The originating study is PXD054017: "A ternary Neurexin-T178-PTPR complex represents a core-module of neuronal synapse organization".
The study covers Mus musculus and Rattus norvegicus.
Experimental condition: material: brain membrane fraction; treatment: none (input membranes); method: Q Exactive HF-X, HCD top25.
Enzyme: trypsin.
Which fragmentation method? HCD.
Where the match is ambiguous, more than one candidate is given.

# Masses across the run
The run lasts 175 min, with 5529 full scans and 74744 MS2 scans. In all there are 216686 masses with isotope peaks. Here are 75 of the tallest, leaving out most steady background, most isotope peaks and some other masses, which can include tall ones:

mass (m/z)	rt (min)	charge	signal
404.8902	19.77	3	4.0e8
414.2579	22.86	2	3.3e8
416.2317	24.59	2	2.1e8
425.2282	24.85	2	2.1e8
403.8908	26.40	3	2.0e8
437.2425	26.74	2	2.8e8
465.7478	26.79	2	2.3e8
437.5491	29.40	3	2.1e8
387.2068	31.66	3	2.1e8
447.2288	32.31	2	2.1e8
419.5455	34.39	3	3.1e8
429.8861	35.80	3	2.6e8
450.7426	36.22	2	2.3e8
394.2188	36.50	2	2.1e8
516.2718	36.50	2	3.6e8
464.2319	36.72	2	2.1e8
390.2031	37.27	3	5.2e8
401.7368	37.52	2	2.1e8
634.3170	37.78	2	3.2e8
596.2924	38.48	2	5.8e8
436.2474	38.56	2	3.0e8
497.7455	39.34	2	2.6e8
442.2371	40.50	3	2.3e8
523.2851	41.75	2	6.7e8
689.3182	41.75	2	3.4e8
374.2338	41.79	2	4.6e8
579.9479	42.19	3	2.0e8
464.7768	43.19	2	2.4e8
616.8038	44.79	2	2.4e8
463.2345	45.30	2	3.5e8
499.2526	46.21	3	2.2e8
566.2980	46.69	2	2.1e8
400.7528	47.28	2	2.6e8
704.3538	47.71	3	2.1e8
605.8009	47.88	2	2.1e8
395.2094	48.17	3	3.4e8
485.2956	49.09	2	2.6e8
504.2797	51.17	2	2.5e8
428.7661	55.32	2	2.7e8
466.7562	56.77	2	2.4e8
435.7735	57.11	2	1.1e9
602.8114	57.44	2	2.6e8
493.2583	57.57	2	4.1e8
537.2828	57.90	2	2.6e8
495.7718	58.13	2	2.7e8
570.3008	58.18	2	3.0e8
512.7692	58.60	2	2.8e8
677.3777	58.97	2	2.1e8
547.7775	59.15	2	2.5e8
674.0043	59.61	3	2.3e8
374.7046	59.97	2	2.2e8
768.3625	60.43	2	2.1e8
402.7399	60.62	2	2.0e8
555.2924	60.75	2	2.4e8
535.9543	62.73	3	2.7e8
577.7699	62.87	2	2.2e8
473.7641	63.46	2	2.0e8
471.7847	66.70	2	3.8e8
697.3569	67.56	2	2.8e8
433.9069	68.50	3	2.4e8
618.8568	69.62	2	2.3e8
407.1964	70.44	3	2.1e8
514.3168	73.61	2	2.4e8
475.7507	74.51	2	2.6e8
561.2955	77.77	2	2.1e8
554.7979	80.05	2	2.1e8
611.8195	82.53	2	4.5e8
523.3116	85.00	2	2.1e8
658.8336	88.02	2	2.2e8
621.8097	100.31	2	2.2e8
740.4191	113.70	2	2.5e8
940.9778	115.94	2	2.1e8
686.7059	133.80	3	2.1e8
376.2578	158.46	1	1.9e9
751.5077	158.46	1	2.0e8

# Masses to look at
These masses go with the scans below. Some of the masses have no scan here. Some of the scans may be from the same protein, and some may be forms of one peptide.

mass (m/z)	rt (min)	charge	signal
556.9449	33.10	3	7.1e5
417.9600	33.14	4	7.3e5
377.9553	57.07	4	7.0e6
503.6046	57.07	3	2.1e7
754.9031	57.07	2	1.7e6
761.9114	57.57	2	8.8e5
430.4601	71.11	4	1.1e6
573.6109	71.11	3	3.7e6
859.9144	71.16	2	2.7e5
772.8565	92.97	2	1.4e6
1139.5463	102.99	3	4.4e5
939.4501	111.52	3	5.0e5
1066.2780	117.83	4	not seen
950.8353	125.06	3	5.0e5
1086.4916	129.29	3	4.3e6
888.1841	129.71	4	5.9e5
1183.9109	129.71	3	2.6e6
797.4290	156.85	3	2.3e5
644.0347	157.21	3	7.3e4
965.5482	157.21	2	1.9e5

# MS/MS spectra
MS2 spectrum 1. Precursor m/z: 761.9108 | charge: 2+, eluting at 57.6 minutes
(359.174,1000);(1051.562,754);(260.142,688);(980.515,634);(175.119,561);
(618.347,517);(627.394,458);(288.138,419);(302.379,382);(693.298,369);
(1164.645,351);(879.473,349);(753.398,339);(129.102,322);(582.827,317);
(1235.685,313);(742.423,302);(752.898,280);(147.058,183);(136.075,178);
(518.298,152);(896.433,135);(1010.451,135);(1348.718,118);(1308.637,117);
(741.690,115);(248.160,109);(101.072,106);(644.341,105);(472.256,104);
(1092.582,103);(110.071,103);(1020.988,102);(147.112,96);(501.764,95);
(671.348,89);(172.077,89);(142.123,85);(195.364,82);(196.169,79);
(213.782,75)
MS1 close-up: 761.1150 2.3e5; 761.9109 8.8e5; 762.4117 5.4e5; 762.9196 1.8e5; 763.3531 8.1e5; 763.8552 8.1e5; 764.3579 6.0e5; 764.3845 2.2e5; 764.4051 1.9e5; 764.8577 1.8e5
Candidates:
1. C(pam)LALATHDNPLKR (prob. 70%)
2. something unlisted (prob. 30%)
From: Sarcoplasmic/endoplasmic reticulum calcium ATPase 2 (Atp2a2, O55143), if the peptide is right
Identified fragments: imm(H) (110.071); a1 (147.058); y1 (175.119); a2 (260.142); b2 (288.138); b3 (359.174); b4 (472.256); y10++ (582.827); y11++ (618.347); y5 (627.394); b6 (644.341); y6 (742.423); p-H2O++ (752.898); p-NH3++ (753.398); y7 (879.473); b8 (896.433); y8 (980.515); y9 (1051.562); y10 (1164.645); y11 (1235.685); b12 (1348.718)

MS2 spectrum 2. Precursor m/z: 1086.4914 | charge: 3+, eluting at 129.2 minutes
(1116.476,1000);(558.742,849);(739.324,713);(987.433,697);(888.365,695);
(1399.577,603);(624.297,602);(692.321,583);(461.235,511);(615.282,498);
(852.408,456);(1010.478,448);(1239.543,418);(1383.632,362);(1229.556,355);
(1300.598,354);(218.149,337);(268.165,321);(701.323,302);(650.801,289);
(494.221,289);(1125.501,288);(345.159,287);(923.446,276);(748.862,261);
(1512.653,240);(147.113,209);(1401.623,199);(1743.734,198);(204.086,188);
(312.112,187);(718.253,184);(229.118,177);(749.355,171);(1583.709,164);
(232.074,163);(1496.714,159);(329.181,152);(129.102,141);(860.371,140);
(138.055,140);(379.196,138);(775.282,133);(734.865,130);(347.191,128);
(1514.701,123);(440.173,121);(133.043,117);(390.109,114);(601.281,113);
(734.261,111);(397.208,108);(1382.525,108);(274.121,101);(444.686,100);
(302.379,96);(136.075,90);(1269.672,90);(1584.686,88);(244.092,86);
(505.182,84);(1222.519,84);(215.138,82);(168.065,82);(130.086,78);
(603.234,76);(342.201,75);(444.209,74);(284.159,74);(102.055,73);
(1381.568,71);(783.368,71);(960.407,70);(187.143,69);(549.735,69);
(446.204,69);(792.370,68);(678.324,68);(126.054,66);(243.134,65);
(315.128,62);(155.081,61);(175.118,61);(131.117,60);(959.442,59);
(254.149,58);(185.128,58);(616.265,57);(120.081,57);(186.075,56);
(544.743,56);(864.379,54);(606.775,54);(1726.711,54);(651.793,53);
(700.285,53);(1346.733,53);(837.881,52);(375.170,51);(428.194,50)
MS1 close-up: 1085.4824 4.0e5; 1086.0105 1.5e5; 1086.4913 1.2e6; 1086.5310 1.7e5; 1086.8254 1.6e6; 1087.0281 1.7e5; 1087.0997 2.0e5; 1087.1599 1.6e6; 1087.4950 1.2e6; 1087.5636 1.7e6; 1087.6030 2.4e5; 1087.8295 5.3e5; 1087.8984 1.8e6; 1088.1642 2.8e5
Candidates:
1. C(pam)HQYDGLVELATIC(cam)ALC(cam)NDSALDYNEAK (prob. 75%)
2. something unlisted (prob. 25%)
From: Sarcoplasmic/endoplasmic reticulum calcium ATPase 2 (Atp2a2, O55143), if the peptide is right
Identified fragments: imm(E) (102.055); y1-H2O (129.102); y1-NH3 (130.086); imm(C(cam)) (133.043); imm(Y) (136.075); y1 (147.113); internal LA (185.128); internal TI-CO (187.143); internal TI (215.138); y2 (218.149); internal VE (229.118); internal C(cam)A (232.074); internal EL (243.134); internal NE (244.092); internal IC(cam) (274.121); b2 (312.112); internal NEA (315.128); y3-H2O (329.181); internal LVE (342.201); internal IC(cam)A (345.159); y3 (347.191); internal TIC(cam) (375.170); internal C(cam)ND (390.109); b3 (440.173); y4-NH3 (444.209); b7++ (444.686); internal ATIC(cam) (446.204); y4 (461.235); b8++ (494.221); internal C(cam)ALC(cam) (505.182); b9-H2O++ (549.735); b9++ (558.742); b4 (603.234); b10-NH3++ (606.775); b10++ (615.282); y5 (624.297); b11++ (650.801); b12-H2O++ (692.321); y12++ (700.285); b12++ (701.323); b5 (718.253); y6 (739.324); b13-H2O++ (748.862); b13-NH3++ (749.355); b6 (775.282); b14++ (837.881); y7 (852.408); a7 (860.371); b7 (888.365); y8 (923.446); a8 (959.442); b8 (987.433); y9 (1010.478); b9 (1116.476); y10 (1125.501); y11-NH3 (1222.519); b10 (1229.556); y11 (1239.543); b11 (1300.598); y12-H2O (1381.568); b12-H2O (1383.632); y12 (1399.577); b13-H2O (1496.714); y13 (1512.653); y14 (1583.709); y14 iso1 (1584.686); y15-NH3 (1726.711); y15 (1743.734)

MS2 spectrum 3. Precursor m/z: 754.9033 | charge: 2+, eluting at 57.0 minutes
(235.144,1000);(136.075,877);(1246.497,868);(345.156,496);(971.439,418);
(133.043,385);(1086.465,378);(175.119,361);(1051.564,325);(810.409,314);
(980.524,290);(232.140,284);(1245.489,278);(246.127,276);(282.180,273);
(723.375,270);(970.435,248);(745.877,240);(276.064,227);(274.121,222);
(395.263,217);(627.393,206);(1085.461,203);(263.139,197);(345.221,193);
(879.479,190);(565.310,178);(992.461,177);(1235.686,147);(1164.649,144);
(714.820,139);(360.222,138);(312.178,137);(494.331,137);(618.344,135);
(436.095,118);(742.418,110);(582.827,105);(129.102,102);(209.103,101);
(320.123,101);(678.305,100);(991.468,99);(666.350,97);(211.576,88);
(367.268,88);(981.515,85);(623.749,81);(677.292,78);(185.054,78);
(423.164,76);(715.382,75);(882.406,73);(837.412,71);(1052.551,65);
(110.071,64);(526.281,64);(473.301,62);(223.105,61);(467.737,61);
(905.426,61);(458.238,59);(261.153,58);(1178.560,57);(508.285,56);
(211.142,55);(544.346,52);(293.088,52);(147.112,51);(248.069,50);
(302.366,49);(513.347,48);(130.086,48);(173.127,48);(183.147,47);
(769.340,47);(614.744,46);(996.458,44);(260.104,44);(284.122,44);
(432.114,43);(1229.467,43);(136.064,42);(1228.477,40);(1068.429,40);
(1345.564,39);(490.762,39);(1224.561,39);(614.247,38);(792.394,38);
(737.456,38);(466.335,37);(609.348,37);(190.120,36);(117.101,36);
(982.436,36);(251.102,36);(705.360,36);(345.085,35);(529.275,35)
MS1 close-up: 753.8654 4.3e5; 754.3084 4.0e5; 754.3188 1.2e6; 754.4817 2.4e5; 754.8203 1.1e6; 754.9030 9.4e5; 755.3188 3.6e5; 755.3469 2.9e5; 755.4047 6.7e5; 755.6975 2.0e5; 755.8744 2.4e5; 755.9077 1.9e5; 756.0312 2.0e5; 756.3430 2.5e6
Candidates:
1. C(cam)LALATHDNPLKR (prob. 99%)
From: Sarcoplasmic/endoplasmic reticulum calcium ATPase 2 (Atp2a2, O55143)
Identified fragments: imm(H) (110.071); a1 (133.043); y1 (175.119); a2 (246.127); b2 (274.121); b3 (345.156); b4 (458.238); y8++ (490.762); y4 (513.347); y9++ (526.281); b5 (529.275); y10++ (582.827); y11-H2O++ (609.348); y11++ (618.344); y5 (627.393); y6 (742.418); y7 (879.479); b8 (882.406); y8 (980.524); y8 iso1 (981.515); b9 (996.458); y9 (1051.564); y9 iso1 (1052.551); y10 (1164.649); y11 (1235.686)
Another precursor seems to contribute: YVC(cam)DC(cam)SGTGYLGR/2 at m/z 754.32, with y2 (232.140); b2 (263.139); y3 (345.221); b3 (423.164); y4 (508.285); y5 (565.310); y6 (666.350); y7 (723.375); y8 (810.409); y9 (970.435); y10 (1085.461); y11 (1245.489)

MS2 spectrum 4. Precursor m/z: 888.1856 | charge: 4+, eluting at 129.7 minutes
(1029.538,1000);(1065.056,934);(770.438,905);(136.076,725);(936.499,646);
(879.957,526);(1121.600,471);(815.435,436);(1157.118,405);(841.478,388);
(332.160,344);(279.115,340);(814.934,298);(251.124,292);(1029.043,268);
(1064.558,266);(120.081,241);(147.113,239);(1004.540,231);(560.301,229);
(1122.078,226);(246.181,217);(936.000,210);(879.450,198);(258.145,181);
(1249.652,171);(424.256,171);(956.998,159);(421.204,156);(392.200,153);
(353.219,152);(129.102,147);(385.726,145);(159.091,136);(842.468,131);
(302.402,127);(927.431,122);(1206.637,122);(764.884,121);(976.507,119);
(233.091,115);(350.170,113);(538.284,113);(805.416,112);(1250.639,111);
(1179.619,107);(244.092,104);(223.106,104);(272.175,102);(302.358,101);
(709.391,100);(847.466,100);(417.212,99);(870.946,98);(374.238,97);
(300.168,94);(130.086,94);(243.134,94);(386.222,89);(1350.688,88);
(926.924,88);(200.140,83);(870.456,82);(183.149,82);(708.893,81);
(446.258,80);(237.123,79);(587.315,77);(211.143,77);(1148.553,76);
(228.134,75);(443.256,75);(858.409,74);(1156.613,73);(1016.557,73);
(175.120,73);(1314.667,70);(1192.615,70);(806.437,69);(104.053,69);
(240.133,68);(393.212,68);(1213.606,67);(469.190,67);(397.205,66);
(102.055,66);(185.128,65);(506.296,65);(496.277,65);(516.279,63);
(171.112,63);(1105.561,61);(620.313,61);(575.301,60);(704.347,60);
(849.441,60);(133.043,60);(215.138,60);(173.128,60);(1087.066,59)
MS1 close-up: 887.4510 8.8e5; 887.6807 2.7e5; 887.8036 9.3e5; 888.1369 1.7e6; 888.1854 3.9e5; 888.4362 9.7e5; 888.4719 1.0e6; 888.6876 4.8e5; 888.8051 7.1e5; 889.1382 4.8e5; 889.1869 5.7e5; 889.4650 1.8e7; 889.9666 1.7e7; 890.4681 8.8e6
Candidates:
1. MFILDKVEGDTC(cam)SLNEFSITGSTYAPIGEVQK (prob. 99%)
From: Sarcoplasmic/endoplasmic reticulum calcium ATPase 2 (Atp2a2, O55143)
Identified fragments: imm(E) (102.055); imm(M) (104.053); imm(F) (120.081); y1-H2O (129.102); y1-NH3 (130.086); imm(C(cam)) (133.043); imm(Y) (136.076); y1 (147.113); y4-H2O++ (243.134); a2 (251.124); y2-NH3 (258.145); b2 (279.115); internal YAP (332.160); y3 (374.238); y7++ (385.726); y7++ iso1 (386.222); b3 (392.200); internal PIGE (397.205); internal PIGEV (496.277); y5 (560.301); b5 (620.313); y7 (770.438); y8 (841.478); y8 iso1 (842.468); b7 (847.466); y16++ (849.441); b16++ (926.924); b16++ iso1 (927.431); b8 (976.507); y9 (1004.540); b10 (1148.553); y11 (1192.615); y13 (1350.688)

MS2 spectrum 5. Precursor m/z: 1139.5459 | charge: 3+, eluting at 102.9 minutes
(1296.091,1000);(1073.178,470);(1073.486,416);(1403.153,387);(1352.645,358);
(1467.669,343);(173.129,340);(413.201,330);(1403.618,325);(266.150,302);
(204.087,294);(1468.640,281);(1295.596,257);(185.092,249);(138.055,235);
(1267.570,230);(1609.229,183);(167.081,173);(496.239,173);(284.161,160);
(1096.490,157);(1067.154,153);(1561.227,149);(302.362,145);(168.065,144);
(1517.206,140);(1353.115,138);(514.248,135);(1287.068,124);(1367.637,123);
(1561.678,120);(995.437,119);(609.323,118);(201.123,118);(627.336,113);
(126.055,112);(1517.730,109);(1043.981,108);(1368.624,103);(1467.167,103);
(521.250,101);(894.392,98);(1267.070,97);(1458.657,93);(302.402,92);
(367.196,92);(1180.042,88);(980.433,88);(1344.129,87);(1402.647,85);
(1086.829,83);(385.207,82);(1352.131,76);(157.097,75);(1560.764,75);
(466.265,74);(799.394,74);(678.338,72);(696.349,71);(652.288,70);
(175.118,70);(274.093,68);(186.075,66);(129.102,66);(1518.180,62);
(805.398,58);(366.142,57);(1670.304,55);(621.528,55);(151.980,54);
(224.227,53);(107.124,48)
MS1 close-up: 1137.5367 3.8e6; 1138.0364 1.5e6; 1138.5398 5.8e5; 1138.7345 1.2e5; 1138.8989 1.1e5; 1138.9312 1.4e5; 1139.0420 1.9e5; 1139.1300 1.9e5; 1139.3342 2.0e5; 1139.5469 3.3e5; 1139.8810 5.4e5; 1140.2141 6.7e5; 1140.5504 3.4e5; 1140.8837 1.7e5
Candidates:
1. SLPSVETLGC(pam)TSVIC(cam)SDKTGTLTTNQMSVC(cam)R (prob. 85%)
2. something unlisted (prob. 15%)
From: Sarcoplasmic/endoplasmic reticulum calcium ATPase 2 (Atp2a2, O55143) (or a close relative)
Identified fragments: a2 (173.129); y1 (175.118); b2 (201.123); internal PSV-H2O (266.150); internal PSV (284.161); b4-H2O (367.196); b4 (385.207); internal PSVE (413.201); b5-H2O (466.265); internal PSVET (514.248); y4 (521.250); internal PSVETL (627.336); y5 (652.288); b7-H2O (696.349); y7 (894.392); y8 (995.437); y9 (1096.490); y21++ (1180.042); y22++ (1267.070); y22++ iso1 (1267.570); y23-NH3++ (1287.068); y23++ (1295.596); y24++ (1352.131); y12 (1367.637); y12 iso1 (1368.624); y25++ (1402.647); y26-NH3++ (1458.657); y26++ (1467.167); y26++ iso1 (1467.669)

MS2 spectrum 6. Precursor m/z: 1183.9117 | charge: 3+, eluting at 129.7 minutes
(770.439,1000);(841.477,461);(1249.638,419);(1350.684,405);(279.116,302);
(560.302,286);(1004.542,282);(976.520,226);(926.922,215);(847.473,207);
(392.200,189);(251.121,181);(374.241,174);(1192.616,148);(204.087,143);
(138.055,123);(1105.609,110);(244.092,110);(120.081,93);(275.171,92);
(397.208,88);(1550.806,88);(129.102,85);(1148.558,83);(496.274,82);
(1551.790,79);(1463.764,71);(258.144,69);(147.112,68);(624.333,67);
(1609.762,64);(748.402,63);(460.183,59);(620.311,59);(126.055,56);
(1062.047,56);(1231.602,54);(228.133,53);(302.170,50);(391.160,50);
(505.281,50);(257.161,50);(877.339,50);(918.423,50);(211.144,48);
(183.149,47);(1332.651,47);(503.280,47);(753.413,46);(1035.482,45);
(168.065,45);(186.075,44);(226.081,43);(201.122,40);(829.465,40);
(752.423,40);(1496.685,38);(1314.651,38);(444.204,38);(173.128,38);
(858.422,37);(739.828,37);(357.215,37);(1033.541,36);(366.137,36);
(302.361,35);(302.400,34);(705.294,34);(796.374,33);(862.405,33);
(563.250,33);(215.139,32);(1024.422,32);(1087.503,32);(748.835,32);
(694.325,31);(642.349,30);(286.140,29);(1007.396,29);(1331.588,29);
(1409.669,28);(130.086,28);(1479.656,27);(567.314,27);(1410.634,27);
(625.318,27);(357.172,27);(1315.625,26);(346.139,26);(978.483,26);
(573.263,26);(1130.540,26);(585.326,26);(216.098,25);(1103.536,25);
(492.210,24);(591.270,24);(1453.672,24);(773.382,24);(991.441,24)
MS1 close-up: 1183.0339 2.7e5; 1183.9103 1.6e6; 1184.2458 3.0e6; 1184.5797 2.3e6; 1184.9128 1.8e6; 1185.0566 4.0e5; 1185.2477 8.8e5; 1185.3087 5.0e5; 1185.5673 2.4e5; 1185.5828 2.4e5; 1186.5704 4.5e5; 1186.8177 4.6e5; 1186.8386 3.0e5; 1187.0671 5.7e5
The same neutral mass as scan 4, in a different charge state and at about the same time. Shared peaks include that scan's y1, y3, y5, y7, y8, y9, y11 and y13.
Candidates:
1. MFILDKVEGDTC(cam)SLNEFSITGSTYAPIGEVQK (prob. 99%)
From: Sarcoplasmic/endoplasmic reticulum calcium ATPase 2 (Atp2a2, O55143)
Identified fragments: imm(F) (120.081); y1-H2O (129.102); y1-NH3 (130.086); y1 (147.112); internal SL-CO (173.128); internal PI-CO (183.149); internal SL (201.122); internal PI (211.144); internal IT (215.139); internal NE-CO (216.098); internal NE-H2O (226.081); internal LN (228.133); internal NE (244.092); a2 (251.121); y2-H2O (257.161); y2-NH3 (258.144); y2 (275.171); b2 (279.116); internal VEG (286.140); internal SIT (302.170); internal LNE (357.172); y3-NH3 (357.215); y3 (374.241); internal NEF (391.160); b3 (392.200); internal PIGE (397.208); internal SLNE (444.204); internal PIGEV (496.274); y4 (503.280); b4 (505.281); y5 (560.302); b5 (620.311); internal PIGEVQ (624.333); b11++ (625.318); b13-H2O++ (739.828); b6 (748.402); b13++ (748.835); y7-H2O (752.423); y7-NH3 (753.413); y7 (770.439); b14-H2O++ (796.374); b7-H2O (829.465); y8 (841.477); b7 (847.473); b15++ (862.405); b16-NH3++ (918.423); b16++ (926.922); b8 (976.520); b17-H2O++ (991.441); y9 (1004.542); b9 (1033.541); b18-NH3++ (1035.482); y20-H2O++ (1062.047); y10 (1105.609); b10-H2O (1130.540); b10 (1148.558); y11 (1192.616); b11-H2O (1231.602); b11 (1249.638); y13-H2O (1332.651); y13 (1350.684); b12 (1409.669); y14 (1463.764); b13-NH3 (1479.656); b13 (1496.685); y15 (1550.806); y15 iso1 (1551.790); b14 (1609.762)

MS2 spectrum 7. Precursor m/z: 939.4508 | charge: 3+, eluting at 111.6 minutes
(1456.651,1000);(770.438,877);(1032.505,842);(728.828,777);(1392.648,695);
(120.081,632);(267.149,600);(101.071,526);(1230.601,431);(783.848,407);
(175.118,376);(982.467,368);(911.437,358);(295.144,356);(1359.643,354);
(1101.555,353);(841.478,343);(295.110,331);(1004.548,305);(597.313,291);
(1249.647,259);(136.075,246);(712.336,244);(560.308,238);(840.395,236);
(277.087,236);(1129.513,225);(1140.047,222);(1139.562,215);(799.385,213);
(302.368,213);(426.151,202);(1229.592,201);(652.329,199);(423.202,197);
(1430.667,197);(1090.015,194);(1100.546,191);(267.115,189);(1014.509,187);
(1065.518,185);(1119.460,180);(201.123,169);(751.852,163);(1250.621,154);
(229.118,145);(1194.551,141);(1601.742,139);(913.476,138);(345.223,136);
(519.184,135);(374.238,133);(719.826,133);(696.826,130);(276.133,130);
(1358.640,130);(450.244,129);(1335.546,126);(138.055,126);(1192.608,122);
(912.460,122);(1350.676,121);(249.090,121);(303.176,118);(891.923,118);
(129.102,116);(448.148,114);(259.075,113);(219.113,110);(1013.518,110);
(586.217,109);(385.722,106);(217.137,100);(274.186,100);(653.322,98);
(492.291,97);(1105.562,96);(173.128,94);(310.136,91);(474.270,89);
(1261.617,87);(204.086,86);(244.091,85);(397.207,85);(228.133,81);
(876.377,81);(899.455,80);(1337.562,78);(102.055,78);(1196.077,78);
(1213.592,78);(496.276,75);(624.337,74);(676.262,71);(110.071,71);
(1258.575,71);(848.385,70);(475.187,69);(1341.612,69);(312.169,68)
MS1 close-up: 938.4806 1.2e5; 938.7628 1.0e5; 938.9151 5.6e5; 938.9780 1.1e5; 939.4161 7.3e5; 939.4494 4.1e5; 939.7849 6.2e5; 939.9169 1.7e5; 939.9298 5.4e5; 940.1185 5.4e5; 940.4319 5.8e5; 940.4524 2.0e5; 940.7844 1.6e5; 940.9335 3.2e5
Compared with scan 6, this peptide measures about 733.38 Da lighter. The peaks in common include that scan's y3, y5, y7, y8, y9, y11 and y13. Moved by the same mass: that scan's b14 to 876.377 (b8 here).
Candidates:
1. VEGDTC(pam)SLNEFSITGSTYAPIGEVQK (prob. 60%)
2. VEGDTC(cam)SLNEFTITGSTYAPIGEVQK (prob. 10%)
3. something unlisted (prob. 30%)
The evidence is split between these peptides.
From: Sarcoplasmic/endoplasmic reticulum calcium ATPase 2 (Atp2a2, O55143), if the peptide is right
Identified fragments (top candidate): imm(Q) (101.071); imm(E) (102.055); imm(F) (120.081); y1-H2O (129.102); imm(Y) (136.075); a2 (201.123); b2 (229.118); y3 (374.238); y7++ (385.722); internal PIGE (397.207); internal GDTC(pam) (448.148); internal PIGEV (496.276); y5 (560.308); internal PIGEVQ (624.337); b6 (676.262); y7 (770.438); y8 (841.478); a8 (848.385); b8 (876.377); y9 (1004.548); y10 (1105.562); b10 (1119.460); y11 (1192.608); y12 (1249.647); b12-H2O (1335.546); y13 (1350.676)

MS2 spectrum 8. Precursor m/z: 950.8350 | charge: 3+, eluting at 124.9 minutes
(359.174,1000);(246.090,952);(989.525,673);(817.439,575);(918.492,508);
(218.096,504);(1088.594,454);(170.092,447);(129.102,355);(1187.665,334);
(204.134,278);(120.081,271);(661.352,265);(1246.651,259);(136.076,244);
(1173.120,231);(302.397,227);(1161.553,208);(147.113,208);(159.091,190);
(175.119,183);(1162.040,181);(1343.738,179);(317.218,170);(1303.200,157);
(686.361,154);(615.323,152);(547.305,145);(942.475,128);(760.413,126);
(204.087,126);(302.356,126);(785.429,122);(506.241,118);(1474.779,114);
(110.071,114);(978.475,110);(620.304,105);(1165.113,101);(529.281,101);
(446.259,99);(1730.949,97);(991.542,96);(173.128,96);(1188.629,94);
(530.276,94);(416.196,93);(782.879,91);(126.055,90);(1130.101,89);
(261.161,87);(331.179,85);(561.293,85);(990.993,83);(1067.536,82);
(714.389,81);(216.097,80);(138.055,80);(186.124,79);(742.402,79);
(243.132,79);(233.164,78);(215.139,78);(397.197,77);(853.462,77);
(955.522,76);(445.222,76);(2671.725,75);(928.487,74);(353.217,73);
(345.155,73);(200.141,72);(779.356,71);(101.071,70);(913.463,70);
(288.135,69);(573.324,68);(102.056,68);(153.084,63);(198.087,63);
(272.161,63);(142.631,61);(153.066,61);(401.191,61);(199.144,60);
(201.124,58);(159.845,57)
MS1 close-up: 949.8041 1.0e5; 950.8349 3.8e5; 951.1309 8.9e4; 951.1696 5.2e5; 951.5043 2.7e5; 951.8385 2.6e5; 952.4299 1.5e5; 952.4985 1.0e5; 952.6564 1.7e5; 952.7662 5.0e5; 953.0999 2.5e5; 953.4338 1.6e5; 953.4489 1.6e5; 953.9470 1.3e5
Candidates:
1. NMLFSGTNIAAGKAMGVVVATGVNTEIGK (prob. 99%)
From: Sarcoplasmic/endoplasmic reticulum calcium ATPase 2 (Atp2a2, O55143)
Identified fragments: imm(E) (102.056); imm(F) (120.081); y1-H2O (129.102); y1 (147.113); y2-H2O (186.124); internal TN-H2O (198.087); internal VV (199.144); internal KA (200.141); y2 (204.134); internal EI-CO (215.139); internal TN (216.097); a2 (218.096); internal LF-CO (233.164); internal EI (243.132); b2 (246.090); internal LF (261.161); internal VAT (272.161); internal MGV (288.135); y3 (317.218); y6++ (331.179); b3 (359.174); y4 (446.259); b4 (506.241); y5-NH3 (530.276); y5 (547.305); y6 (661.352); y7-H2O (742.402); y7 (760.413); b16++ (782.879); y8 (817.439); y9 (918.492); y20-NH3++ (928.487); b9 (978.475); y10 (989.525); y11 (1088.594); y25++ (1173.120); y12 (1187.665); y26++ (1246.651); y27++ (1303.200); y14 (1343.738); y15 (1474.779); y18 (1730.949)

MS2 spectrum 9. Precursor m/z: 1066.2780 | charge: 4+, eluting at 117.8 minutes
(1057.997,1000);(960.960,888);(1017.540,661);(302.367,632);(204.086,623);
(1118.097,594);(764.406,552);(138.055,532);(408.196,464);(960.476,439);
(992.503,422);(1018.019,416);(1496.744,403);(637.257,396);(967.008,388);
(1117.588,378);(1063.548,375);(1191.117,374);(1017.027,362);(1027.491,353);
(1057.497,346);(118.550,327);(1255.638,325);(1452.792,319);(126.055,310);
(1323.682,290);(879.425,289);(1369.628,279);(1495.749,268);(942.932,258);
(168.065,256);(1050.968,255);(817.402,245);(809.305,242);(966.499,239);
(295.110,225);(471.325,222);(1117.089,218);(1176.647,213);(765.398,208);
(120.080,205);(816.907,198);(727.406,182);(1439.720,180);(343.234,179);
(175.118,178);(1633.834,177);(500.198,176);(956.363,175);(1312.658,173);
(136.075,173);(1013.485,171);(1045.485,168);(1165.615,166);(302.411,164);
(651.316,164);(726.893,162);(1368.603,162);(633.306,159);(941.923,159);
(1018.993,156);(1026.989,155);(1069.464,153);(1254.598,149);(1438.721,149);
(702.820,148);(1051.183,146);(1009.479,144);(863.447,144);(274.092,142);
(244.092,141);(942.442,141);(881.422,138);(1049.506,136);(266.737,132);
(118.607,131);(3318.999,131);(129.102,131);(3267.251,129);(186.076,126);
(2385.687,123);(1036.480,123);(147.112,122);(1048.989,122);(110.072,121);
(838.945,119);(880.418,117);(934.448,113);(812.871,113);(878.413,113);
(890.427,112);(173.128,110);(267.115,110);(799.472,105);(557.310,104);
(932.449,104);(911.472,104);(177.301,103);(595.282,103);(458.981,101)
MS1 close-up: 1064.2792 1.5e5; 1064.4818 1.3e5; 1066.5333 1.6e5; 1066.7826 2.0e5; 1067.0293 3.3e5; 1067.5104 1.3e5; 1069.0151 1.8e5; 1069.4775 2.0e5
Candidates:
1. M(ox)FILDKVEGDTC(pam)SLNEFSITGSTYAPIGEVQKDDKPVK (prob. 25%)
2. M(ox)FILDKVEGDTC(cam)SLNEFTITGSTYAPIGEVQKDDKPVK (prob. 5%)
3. something unlisted (prob. 70%)
The evidence is split between these peptides.
From: Sarcoplasmic/endoplasmic reticulum calcium ATPase 2 (Atp2a2, O55143), if the peptide is right
Identified fragments (top candidate): imm(F) (120.080); y1-H2O (129.102); imm(Y) (136.075); y1 (147.112); a2 (267.115); b2 (295.110); y3 (343.234); b3 (408.196); y4 (471.325); b11++ (633.306); y13++ (726.893); y13++ iso1 (727.406); b6 (764.406); b6 iso1 (765.398); b7-CH4SO (799.472); b7 (863.447); b16++ (941.923); y18++ (966.499); y18++ iso1 (967.008); b8 (992.503); y19++ (1017.027); y19++ iso1 (1017.540); b9 (1049.506); y21++ (1117.089); y21++ iso1 (1117.588); y21++ iso2 (1118.097); y13 (1452.792)

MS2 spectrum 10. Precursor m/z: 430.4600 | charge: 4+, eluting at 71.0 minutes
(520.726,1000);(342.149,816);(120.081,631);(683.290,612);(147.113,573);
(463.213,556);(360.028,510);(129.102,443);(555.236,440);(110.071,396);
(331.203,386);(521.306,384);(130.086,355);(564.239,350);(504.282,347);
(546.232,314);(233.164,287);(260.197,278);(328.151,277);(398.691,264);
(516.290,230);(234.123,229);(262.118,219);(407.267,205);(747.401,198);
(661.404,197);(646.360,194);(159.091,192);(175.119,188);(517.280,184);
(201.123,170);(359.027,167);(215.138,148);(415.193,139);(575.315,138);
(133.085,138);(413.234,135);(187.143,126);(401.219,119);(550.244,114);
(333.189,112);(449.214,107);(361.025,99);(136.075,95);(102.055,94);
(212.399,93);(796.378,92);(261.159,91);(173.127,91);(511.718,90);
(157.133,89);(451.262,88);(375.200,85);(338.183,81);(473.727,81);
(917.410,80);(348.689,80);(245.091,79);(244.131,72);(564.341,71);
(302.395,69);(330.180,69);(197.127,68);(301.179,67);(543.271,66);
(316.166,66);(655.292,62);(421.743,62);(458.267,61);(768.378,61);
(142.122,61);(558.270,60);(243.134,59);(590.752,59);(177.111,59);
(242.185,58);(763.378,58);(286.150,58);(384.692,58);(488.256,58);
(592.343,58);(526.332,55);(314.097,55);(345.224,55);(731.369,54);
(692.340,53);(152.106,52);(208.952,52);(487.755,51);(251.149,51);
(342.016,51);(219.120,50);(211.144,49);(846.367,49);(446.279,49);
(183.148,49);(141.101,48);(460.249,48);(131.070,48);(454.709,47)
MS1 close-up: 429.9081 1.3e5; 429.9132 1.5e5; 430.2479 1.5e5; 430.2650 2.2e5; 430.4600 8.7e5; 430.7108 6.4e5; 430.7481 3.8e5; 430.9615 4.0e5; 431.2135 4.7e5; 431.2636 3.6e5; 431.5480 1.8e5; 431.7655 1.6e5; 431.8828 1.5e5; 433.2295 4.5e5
Candidates:
1. REEMHLEDSANFIK (prob. 99%)
From: Sarcoplasmic/endoplasmic reticulum calcium ATPase 2 (Atp2a2, O55143)
Identified fragments: imm(E) (102.055); imm(H) (110.071); imm(F) (120.081); y1-H2O (129.102); y1-NH3 (130.086); y1 (147.113); internal LE-CO (215.138); internal NF-CO (234.123); y2-H2O (242.185); internal LE (243.134); internal HL (251.149); y2 (260.197); y4++ (261.159); internal NF (262.118); b2 (286.150); b5++ (342.149); internal NFI (375.200); b6++ (398.691); y3 (407.267); b3 (415.193); b7++ (463.213); y4-NH3 (504.282); b8-H2O++ (511.718); b8++ (520.726); y4 (521.306); b4 (546.232); b9-H2O++ (555.236); b9++ (564.239); y5-NH3 (575.315); b10-H2O++ (590.752); y5 (592.343); a5 (655.292); b5 (683.290); a6 (768.378); b6 (796.378)

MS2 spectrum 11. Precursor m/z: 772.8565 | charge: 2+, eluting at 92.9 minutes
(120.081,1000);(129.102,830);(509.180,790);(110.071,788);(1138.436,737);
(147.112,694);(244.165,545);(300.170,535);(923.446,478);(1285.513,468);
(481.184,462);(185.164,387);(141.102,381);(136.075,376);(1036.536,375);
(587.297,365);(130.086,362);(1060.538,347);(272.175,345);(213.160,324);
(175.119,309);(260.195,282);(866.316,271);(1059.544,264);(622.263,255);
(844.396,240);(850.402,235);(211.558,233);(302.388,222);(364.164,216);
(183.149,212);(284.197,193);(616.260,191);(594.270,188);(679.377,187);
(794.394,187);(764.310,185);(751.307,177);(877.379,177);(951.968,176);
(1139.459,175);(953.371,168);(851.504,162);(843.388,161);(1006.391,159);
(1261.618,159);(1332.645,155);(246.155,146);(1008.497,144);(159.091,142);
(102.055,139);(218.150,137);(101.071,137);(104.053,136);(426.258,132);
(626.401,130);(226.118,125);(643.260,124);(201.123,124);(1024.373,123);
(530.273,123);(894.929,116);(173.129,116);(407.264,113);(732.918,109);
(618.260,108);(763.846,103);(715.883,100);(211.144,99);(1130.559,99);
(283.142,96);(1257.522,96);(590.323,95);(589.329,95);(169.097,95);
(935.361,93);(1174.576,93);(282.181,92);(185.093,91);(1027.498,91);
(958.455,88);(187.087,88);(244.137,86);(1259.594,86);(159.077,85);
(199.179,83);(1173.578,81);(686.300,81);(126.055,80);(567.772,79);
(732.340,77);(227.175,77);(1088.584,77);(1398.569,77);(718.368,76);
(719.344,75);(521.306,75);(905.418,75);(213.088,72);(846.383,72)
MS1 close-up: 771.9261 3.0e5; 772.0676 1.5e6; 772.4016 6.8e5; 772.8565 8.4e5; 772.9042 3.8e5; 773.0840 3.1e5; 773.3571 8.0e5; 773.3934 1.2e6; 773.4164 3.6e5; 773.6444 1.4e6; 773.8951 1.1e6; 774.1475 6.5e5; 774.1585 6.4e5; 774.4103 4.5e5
Candidates:
1. EE(-h2o)MHLEDSANFIK (prob. 45%)
2. E(-h2o)EMHLEDSANFIK (prob. 45%)
Too few site-determining ions to place the modification firmly.
From: Sarcoplasmic/endoplasmic reticulum calcium ATPase 2 (Atp2a2, O55143)
Identified fragments (top candidate): a1 (102.055); imm(M) (104.053); imm(H) (110.071); imm(F) (120.081); y1-H2O (129.102); y1-NH3 (130.086); y1 (147.112); internal SA (159.077); a2 (213.088); y2 (260.195); y3 (407.264); a4 (481.184); b4 (509.180); y4 (521.306); y10++ (587.297); a5 (594.270); b5 (622.263); b11++ (643.260); y6 (679.377); b6 (751.307); p-H2O++ (763.846); y7 (794.394); b7 (866.316); y8-H2O (905.418); y8 (923.446); b8-H2O (935.361); b8 (953.371); b9-H2O (1006.391); y9 (1036.536); b10 (1138.436); y10 (1173.578); y10 iso1 (1174.576); a11 (1257.522); b11 (1285.513); b12 (1398.569)

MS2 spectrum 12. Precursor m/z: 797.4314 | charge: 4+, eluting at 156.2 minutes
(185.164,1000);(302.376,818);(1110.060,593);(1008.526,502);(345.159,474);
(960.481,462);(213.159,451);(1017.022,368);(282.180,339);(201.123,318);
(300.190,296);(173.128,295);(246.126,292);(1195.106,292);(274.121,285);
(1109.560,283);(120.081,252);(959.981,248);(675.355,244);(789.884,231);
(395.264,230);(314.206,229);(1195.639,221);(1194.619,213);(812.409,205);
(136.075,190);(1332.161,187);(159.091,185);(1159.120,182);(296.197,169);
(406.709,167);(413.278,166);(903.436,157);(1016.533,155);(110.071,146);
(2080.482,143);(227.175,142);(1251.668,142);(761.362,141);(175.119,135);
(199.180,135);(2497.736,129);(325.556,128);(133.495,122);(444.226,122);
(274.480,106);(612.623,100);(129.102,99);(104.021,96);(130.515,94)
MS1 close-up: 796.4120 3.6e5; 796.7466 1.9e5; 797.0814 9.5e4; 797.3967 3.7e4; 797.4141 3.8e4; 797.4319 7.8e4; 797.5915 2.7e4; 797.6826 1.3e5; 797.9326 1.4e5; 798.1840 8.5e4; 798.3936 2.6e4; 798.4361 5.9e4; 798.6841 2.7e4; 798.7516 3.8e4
Candidates:
1. VISLIC(cam)IAVWIINIGHFNDPVHGGSWIR (prob. 99%)
From: Sarcoplasmic/endoplasmic reticulum calcium ATPase 2 (Atp2a2, O55143)
Identified fragments: imm(H) (110.071); imm(F) (120.081); imm(W) (159.091); internal IS-CO (173.128); y1 (175.119); a2 (185.164); internal LI-CO (199.180); internal IS (201.123); b2 (213.159); internal LI (227.175); internal IC(cam)-CO (246.126); internal IC(cam) (274.121); b3-H2O (282.180); internal ISL-H2O (296.197); b3 (300.190); internal ISL (314.206); internal C(cam)IA (345.159); b4-H2O (395.264); y7++ (406.709); b4 (413.278); internal C(cam)IAV (444.226); y6 (675.355); y13++ (761.362); y14++ (789.884); y7 (812.409); y16++ (903.436); y17++ (959.981); y17++ iso1 (960.481); y9 (1008.526); y18++ (1016.533); y18++ iso1 (1017.022); y19++ (1109.560); y19++ iso1 (1110.060); y20++ (1159.120); y21++ (1194.619); y21++ iso1 (1195.106)

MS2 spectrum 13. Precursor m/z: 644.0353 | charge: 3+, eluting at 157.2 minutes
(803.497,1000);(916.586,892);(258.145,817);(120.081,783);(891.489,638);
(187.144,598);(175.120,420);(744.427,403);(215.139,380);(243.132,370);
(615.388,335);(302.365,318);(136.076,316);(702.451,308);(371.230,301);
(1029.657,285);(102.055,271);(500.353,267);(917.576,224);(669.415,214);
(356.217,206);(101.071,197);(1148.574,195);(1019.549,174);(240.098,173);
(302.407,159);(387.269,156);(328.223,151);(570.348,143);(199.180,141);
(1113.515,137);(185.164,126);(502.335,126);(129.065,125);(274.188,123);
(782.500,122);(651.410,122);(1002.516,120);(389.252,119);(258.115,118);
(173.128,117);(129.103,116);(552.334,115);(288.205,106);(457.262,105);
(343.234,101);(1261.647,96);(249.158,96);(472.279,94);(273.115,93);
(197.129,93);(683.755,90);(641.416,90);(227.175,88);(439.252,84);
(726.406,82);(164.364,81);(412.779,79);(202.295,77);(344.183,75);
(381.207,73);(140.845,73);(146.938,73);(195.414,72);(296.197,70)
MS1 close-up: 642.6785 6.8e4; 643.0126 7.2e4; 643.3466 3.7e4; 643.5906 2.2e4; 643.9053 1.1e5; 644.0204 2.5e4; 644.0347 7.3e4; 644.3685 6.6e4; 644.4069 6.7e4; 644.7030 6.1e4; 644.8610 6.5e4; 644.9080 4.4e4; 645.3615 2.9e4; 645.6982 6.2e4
Candidates:
1. TLLELVIEQFEDLLVR (prob. 99%)
From: Sarcoplasmic/endoplasmic reticulum calcium ATPase 2 (Atp2a2, O55143)
Identified fragments: imm(Q) (101.071); imm(E) (102.055); imm(F) (120.081); y1 (175.120); a2 (187.144); b2-H2O (197.129); internal LL-CO (199.180); b2 (215.139); internal LL (227.175); internal LE (243.132); y2 (274.188); b3 (328.223); internal LLE (356.217); y3 (387.269); b4-H2O (439.252); b4 (457.262); y4 (500.353); b5-H2O (552.334); b5 (570.348); y5 (615.388); a6 (641.416); b6-H2O (651.410); b6 (669.415); y6-H2O (726.406); y6 (744.427); b7 (782.500); y7 (891.489); y8-NH3 (1002.516); y8 (1019.549); y9 (1148.574)
Another precursor seems to contribute: SGLLLTSILTIR/2 at m/z 643.91, with b3 (258.145); y2 (288.205); b4 (371.230); y3 (389.252); y4 (502.335); y6 (702.451); y7 (803.497); y8 (916.586); y9 (1029.657)

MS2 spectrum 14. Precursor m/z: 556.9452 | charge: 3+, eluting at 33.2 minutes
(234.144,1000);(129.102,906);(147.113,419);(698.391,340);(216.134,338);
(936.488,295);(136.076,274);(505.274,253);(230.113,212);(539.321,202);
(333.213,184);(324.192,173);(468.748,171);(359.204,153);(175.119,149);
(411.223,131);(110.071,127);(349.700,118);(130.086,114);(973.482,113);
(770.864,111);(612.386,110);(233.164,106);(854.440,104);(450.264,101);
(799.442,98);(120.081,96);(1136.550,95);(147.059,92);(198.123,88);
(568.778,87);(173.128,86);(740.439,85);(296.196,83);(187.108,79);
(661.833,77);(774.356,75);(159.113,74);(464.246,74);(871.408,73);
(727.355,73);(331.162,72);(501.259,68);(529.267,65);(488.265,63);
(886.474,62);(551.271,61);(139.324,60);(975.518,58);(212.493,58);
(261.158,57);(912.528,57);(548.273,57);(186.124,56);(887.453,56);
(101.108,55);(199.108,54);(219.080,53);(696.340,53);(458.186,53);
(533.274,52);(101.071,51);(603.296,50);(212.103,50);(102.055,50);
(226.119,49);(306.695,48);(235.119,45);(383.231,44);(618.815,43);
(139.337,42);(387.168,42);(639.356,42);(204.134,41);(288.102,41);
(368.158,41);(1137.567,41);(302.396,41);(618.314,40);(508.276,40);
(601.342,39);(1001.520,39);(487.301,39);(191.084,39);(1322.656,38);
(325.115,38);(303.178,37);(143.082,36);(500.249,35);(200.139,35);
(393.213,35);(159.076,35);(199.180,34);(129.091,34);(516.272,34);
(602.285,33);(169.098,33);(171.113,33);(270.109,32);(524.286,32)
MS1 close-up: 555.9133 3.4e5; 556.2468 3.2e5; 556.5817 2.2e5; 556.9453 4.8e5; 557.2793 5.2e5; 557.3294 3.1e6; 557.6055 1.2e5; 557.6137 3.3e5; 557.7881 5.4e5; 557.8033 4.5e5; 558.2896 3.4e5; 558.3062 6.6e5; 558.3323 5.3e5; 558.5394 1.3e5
Candidates:
1. KSMSVYC(pam)TPNKPSR (prob. 90%)
From: Sarcoplasmic/endoplasmic reticulum calcium ATPase 2 (Atp2a2, O55143)
Identified fragments: a1 (101.108); imm(Y) (136.076); y1 (175.119); b2-H2O (198.123); b2-NH3 (199.108); b2 (216.134); y6++ (349.700); y3 (359.204); y4 (487.301); a5 (505.274); internal PNKPS (524.286); b5 (533.274); p-NH3+++ (551.271); y9++ (568.778); y5 (601.342); y10++ (618.314); y10++ iso1 (618.815); y11++ (661.833); b6 (696.340); y6 (698.391); y12++ (727.355); y13++ (770.864); y7 (799.442); y8 (973.482); y9 (1136.550); y9 iso1 (1137.567); y11 (1322.656)

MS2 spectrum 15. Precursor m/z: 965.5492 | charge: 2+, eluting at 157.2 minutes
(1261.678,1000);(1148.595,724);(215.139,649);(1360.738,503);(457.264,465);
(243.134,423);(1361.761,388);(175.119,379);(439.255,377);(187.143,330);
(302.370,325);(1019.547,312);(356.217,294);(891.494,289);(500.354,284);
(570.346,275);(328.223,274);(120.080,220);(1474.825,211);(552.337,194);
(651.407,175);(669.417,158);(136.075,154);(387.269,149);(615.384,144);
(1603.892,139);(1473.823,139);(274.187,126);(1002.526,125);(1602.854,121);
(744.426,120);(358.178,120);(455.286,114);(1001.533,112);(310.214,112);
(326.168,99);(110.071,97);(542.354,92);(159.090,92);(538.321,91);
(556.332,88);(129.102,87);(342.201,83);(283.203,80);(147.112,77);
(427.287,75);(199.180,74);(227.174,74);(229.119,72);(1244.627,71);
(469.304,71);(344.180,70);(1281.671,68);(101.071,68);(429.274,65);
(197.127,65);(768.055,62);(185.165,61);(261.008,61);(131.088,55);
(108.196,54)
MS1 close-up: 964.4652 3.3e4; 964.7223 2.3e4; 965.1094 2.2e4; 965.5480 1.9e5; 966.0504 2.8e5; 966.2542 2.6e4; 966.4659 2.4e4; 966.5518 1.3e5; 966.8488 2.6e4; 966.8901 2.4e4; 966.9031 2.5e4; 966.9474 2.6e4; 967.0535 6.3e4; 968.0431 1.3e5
Same neutral mass as scan 13, in a different charge state and at about the same time. The peaks in common include scan 13's y2, y3, y4, y5, y6, y7, y8 and y9.
Candidates:
1. TLLELVIEQFEDLLVR (prob. 99%)
From: Sarcoplasmic/endoplasmic reticulum calcium ATPase 2 (Atp2a2, O55143)
Identified fragments: imm(Q) (101.071); imm(F) (120.080); y1 (175.119); a2 (187.143); b2-H2O (197.127); internal LL-CO (199.180); b2 (215.139); internal LL (227.174); internal DL (229.119); internal LE (243.134); y2 (274.187); b3-H2O (310.214); b3 (328.223); internal ELV (342.201); internal LLE (356.217); y3 (387.269); a4 (429.274); b4-H2O (439.255); internal LELV (455.286); b4 (457.264); internal LLEL (469.304); y4 (500.354); a5 (542.354); b5-H2O (552.337); b5 (570.346); y5 (615.384); b6-H2O (651.407); b6 (669.417); y6 (744.426); y7 (891.494); y8-H2O (1001.533); y8-NH3 (1002.526); y8 (1019.547); y9 (1148.595); y10-NH3 (1244.627); y10 (1261.678); y11 (1360.738); y11 iso1 (1361.761); y12 (1473.823); y12 iso1 (1474.825); y13 (1602.854)

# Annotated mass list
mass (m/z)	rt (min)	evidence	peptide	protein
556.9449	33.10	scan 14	KSMSVYC(pam)TPNKPSR	Atp2a2
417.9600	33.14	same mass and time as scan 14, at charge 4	KSMSVYC(pam)TPNKPSR	Atp2a2
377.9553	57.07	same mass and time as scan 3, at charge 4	C(cam)LALATHDNPLKR	Atp2a2
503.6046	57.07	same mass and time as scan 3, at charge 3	C(cam)LALATHDNPLKR	Atp2a2
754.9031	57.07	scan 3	C(cam)LALATHDNPLKR	Atp2a2
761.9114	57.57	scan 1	C(pam)LALATHDNPLKR (uncertain)	Atp2a2, if the peptide is right
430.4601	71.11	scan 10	REEMHLEDSANFIK	Atp2a2
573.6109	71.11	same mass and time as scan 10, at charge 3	REEMHLEDSANFIK	Atp2a2
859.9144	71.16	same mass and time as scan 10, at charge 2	REEMHLEDSANFIK	Atp2a2
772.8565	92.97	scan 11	EE(-h2o)MHLEDSANFIK (site uncertain)	Atp2a2
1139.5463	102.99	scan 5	SLPSVETLGC(pam)TSVIC(cam)SDKTGTLTTNQMSVC(cam)R	Atp2a2 (or a close relative)
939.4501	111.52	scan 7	VEGDTC(pam)SLNEFSITGSTYAPIGEVQK (uncertain)	Atp2a2, if the peptide is right
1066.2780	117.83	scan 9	M(ox)FILDKVEGDTC(pam)SLNEFSITGSTYAPIGEVQKDDKPVK (only a guess)	Atp2a2, if the peptide is right
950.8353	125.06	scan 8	NMLFSGTNIAAGKAMGVVVATGVNTEIGK	Atp2a2
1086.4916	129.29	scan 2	C(pam)HQYDGLVELATIC(cam)ALC(cam)NDSALDYNEAK (uncertain)	Atp2a2, if the peptide is right
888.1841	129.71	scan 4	MFILDKVEGDTC(cam)SLNEFSITGSTYAPIGEVQK	Atp2a2
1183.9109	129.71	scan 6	MFILDKVEGDTC(cam)SLNEFSITGSTYAPIGEVQK	Atp2a2
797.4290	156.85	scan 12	VISLIC(cam)IAVWIINIGHFNDPVHGGSWIR	Atp2a2
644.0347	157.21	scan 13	TLLELVIEQFEDLLVR	Atp2a2
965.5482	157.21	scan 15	TLLELVIEQFEDLLVR	Atp2a2

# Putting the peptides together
- Scans 3, 4, 5, 6, 8, 10, 11, 12, 13, 14 and 15: 9 peptides of Sarcoplasmic/endoplasmic reticulum calcium ATPase 2 (Atp2a2, O55143). These scans cover residues 48-63, 206-234, 263-290, 335-397, 492-505 and 560-585 of its 1044 residues. 1 of the peptides could also come from a close relative. Scans 1, 2, 7 and 9 may belong here too.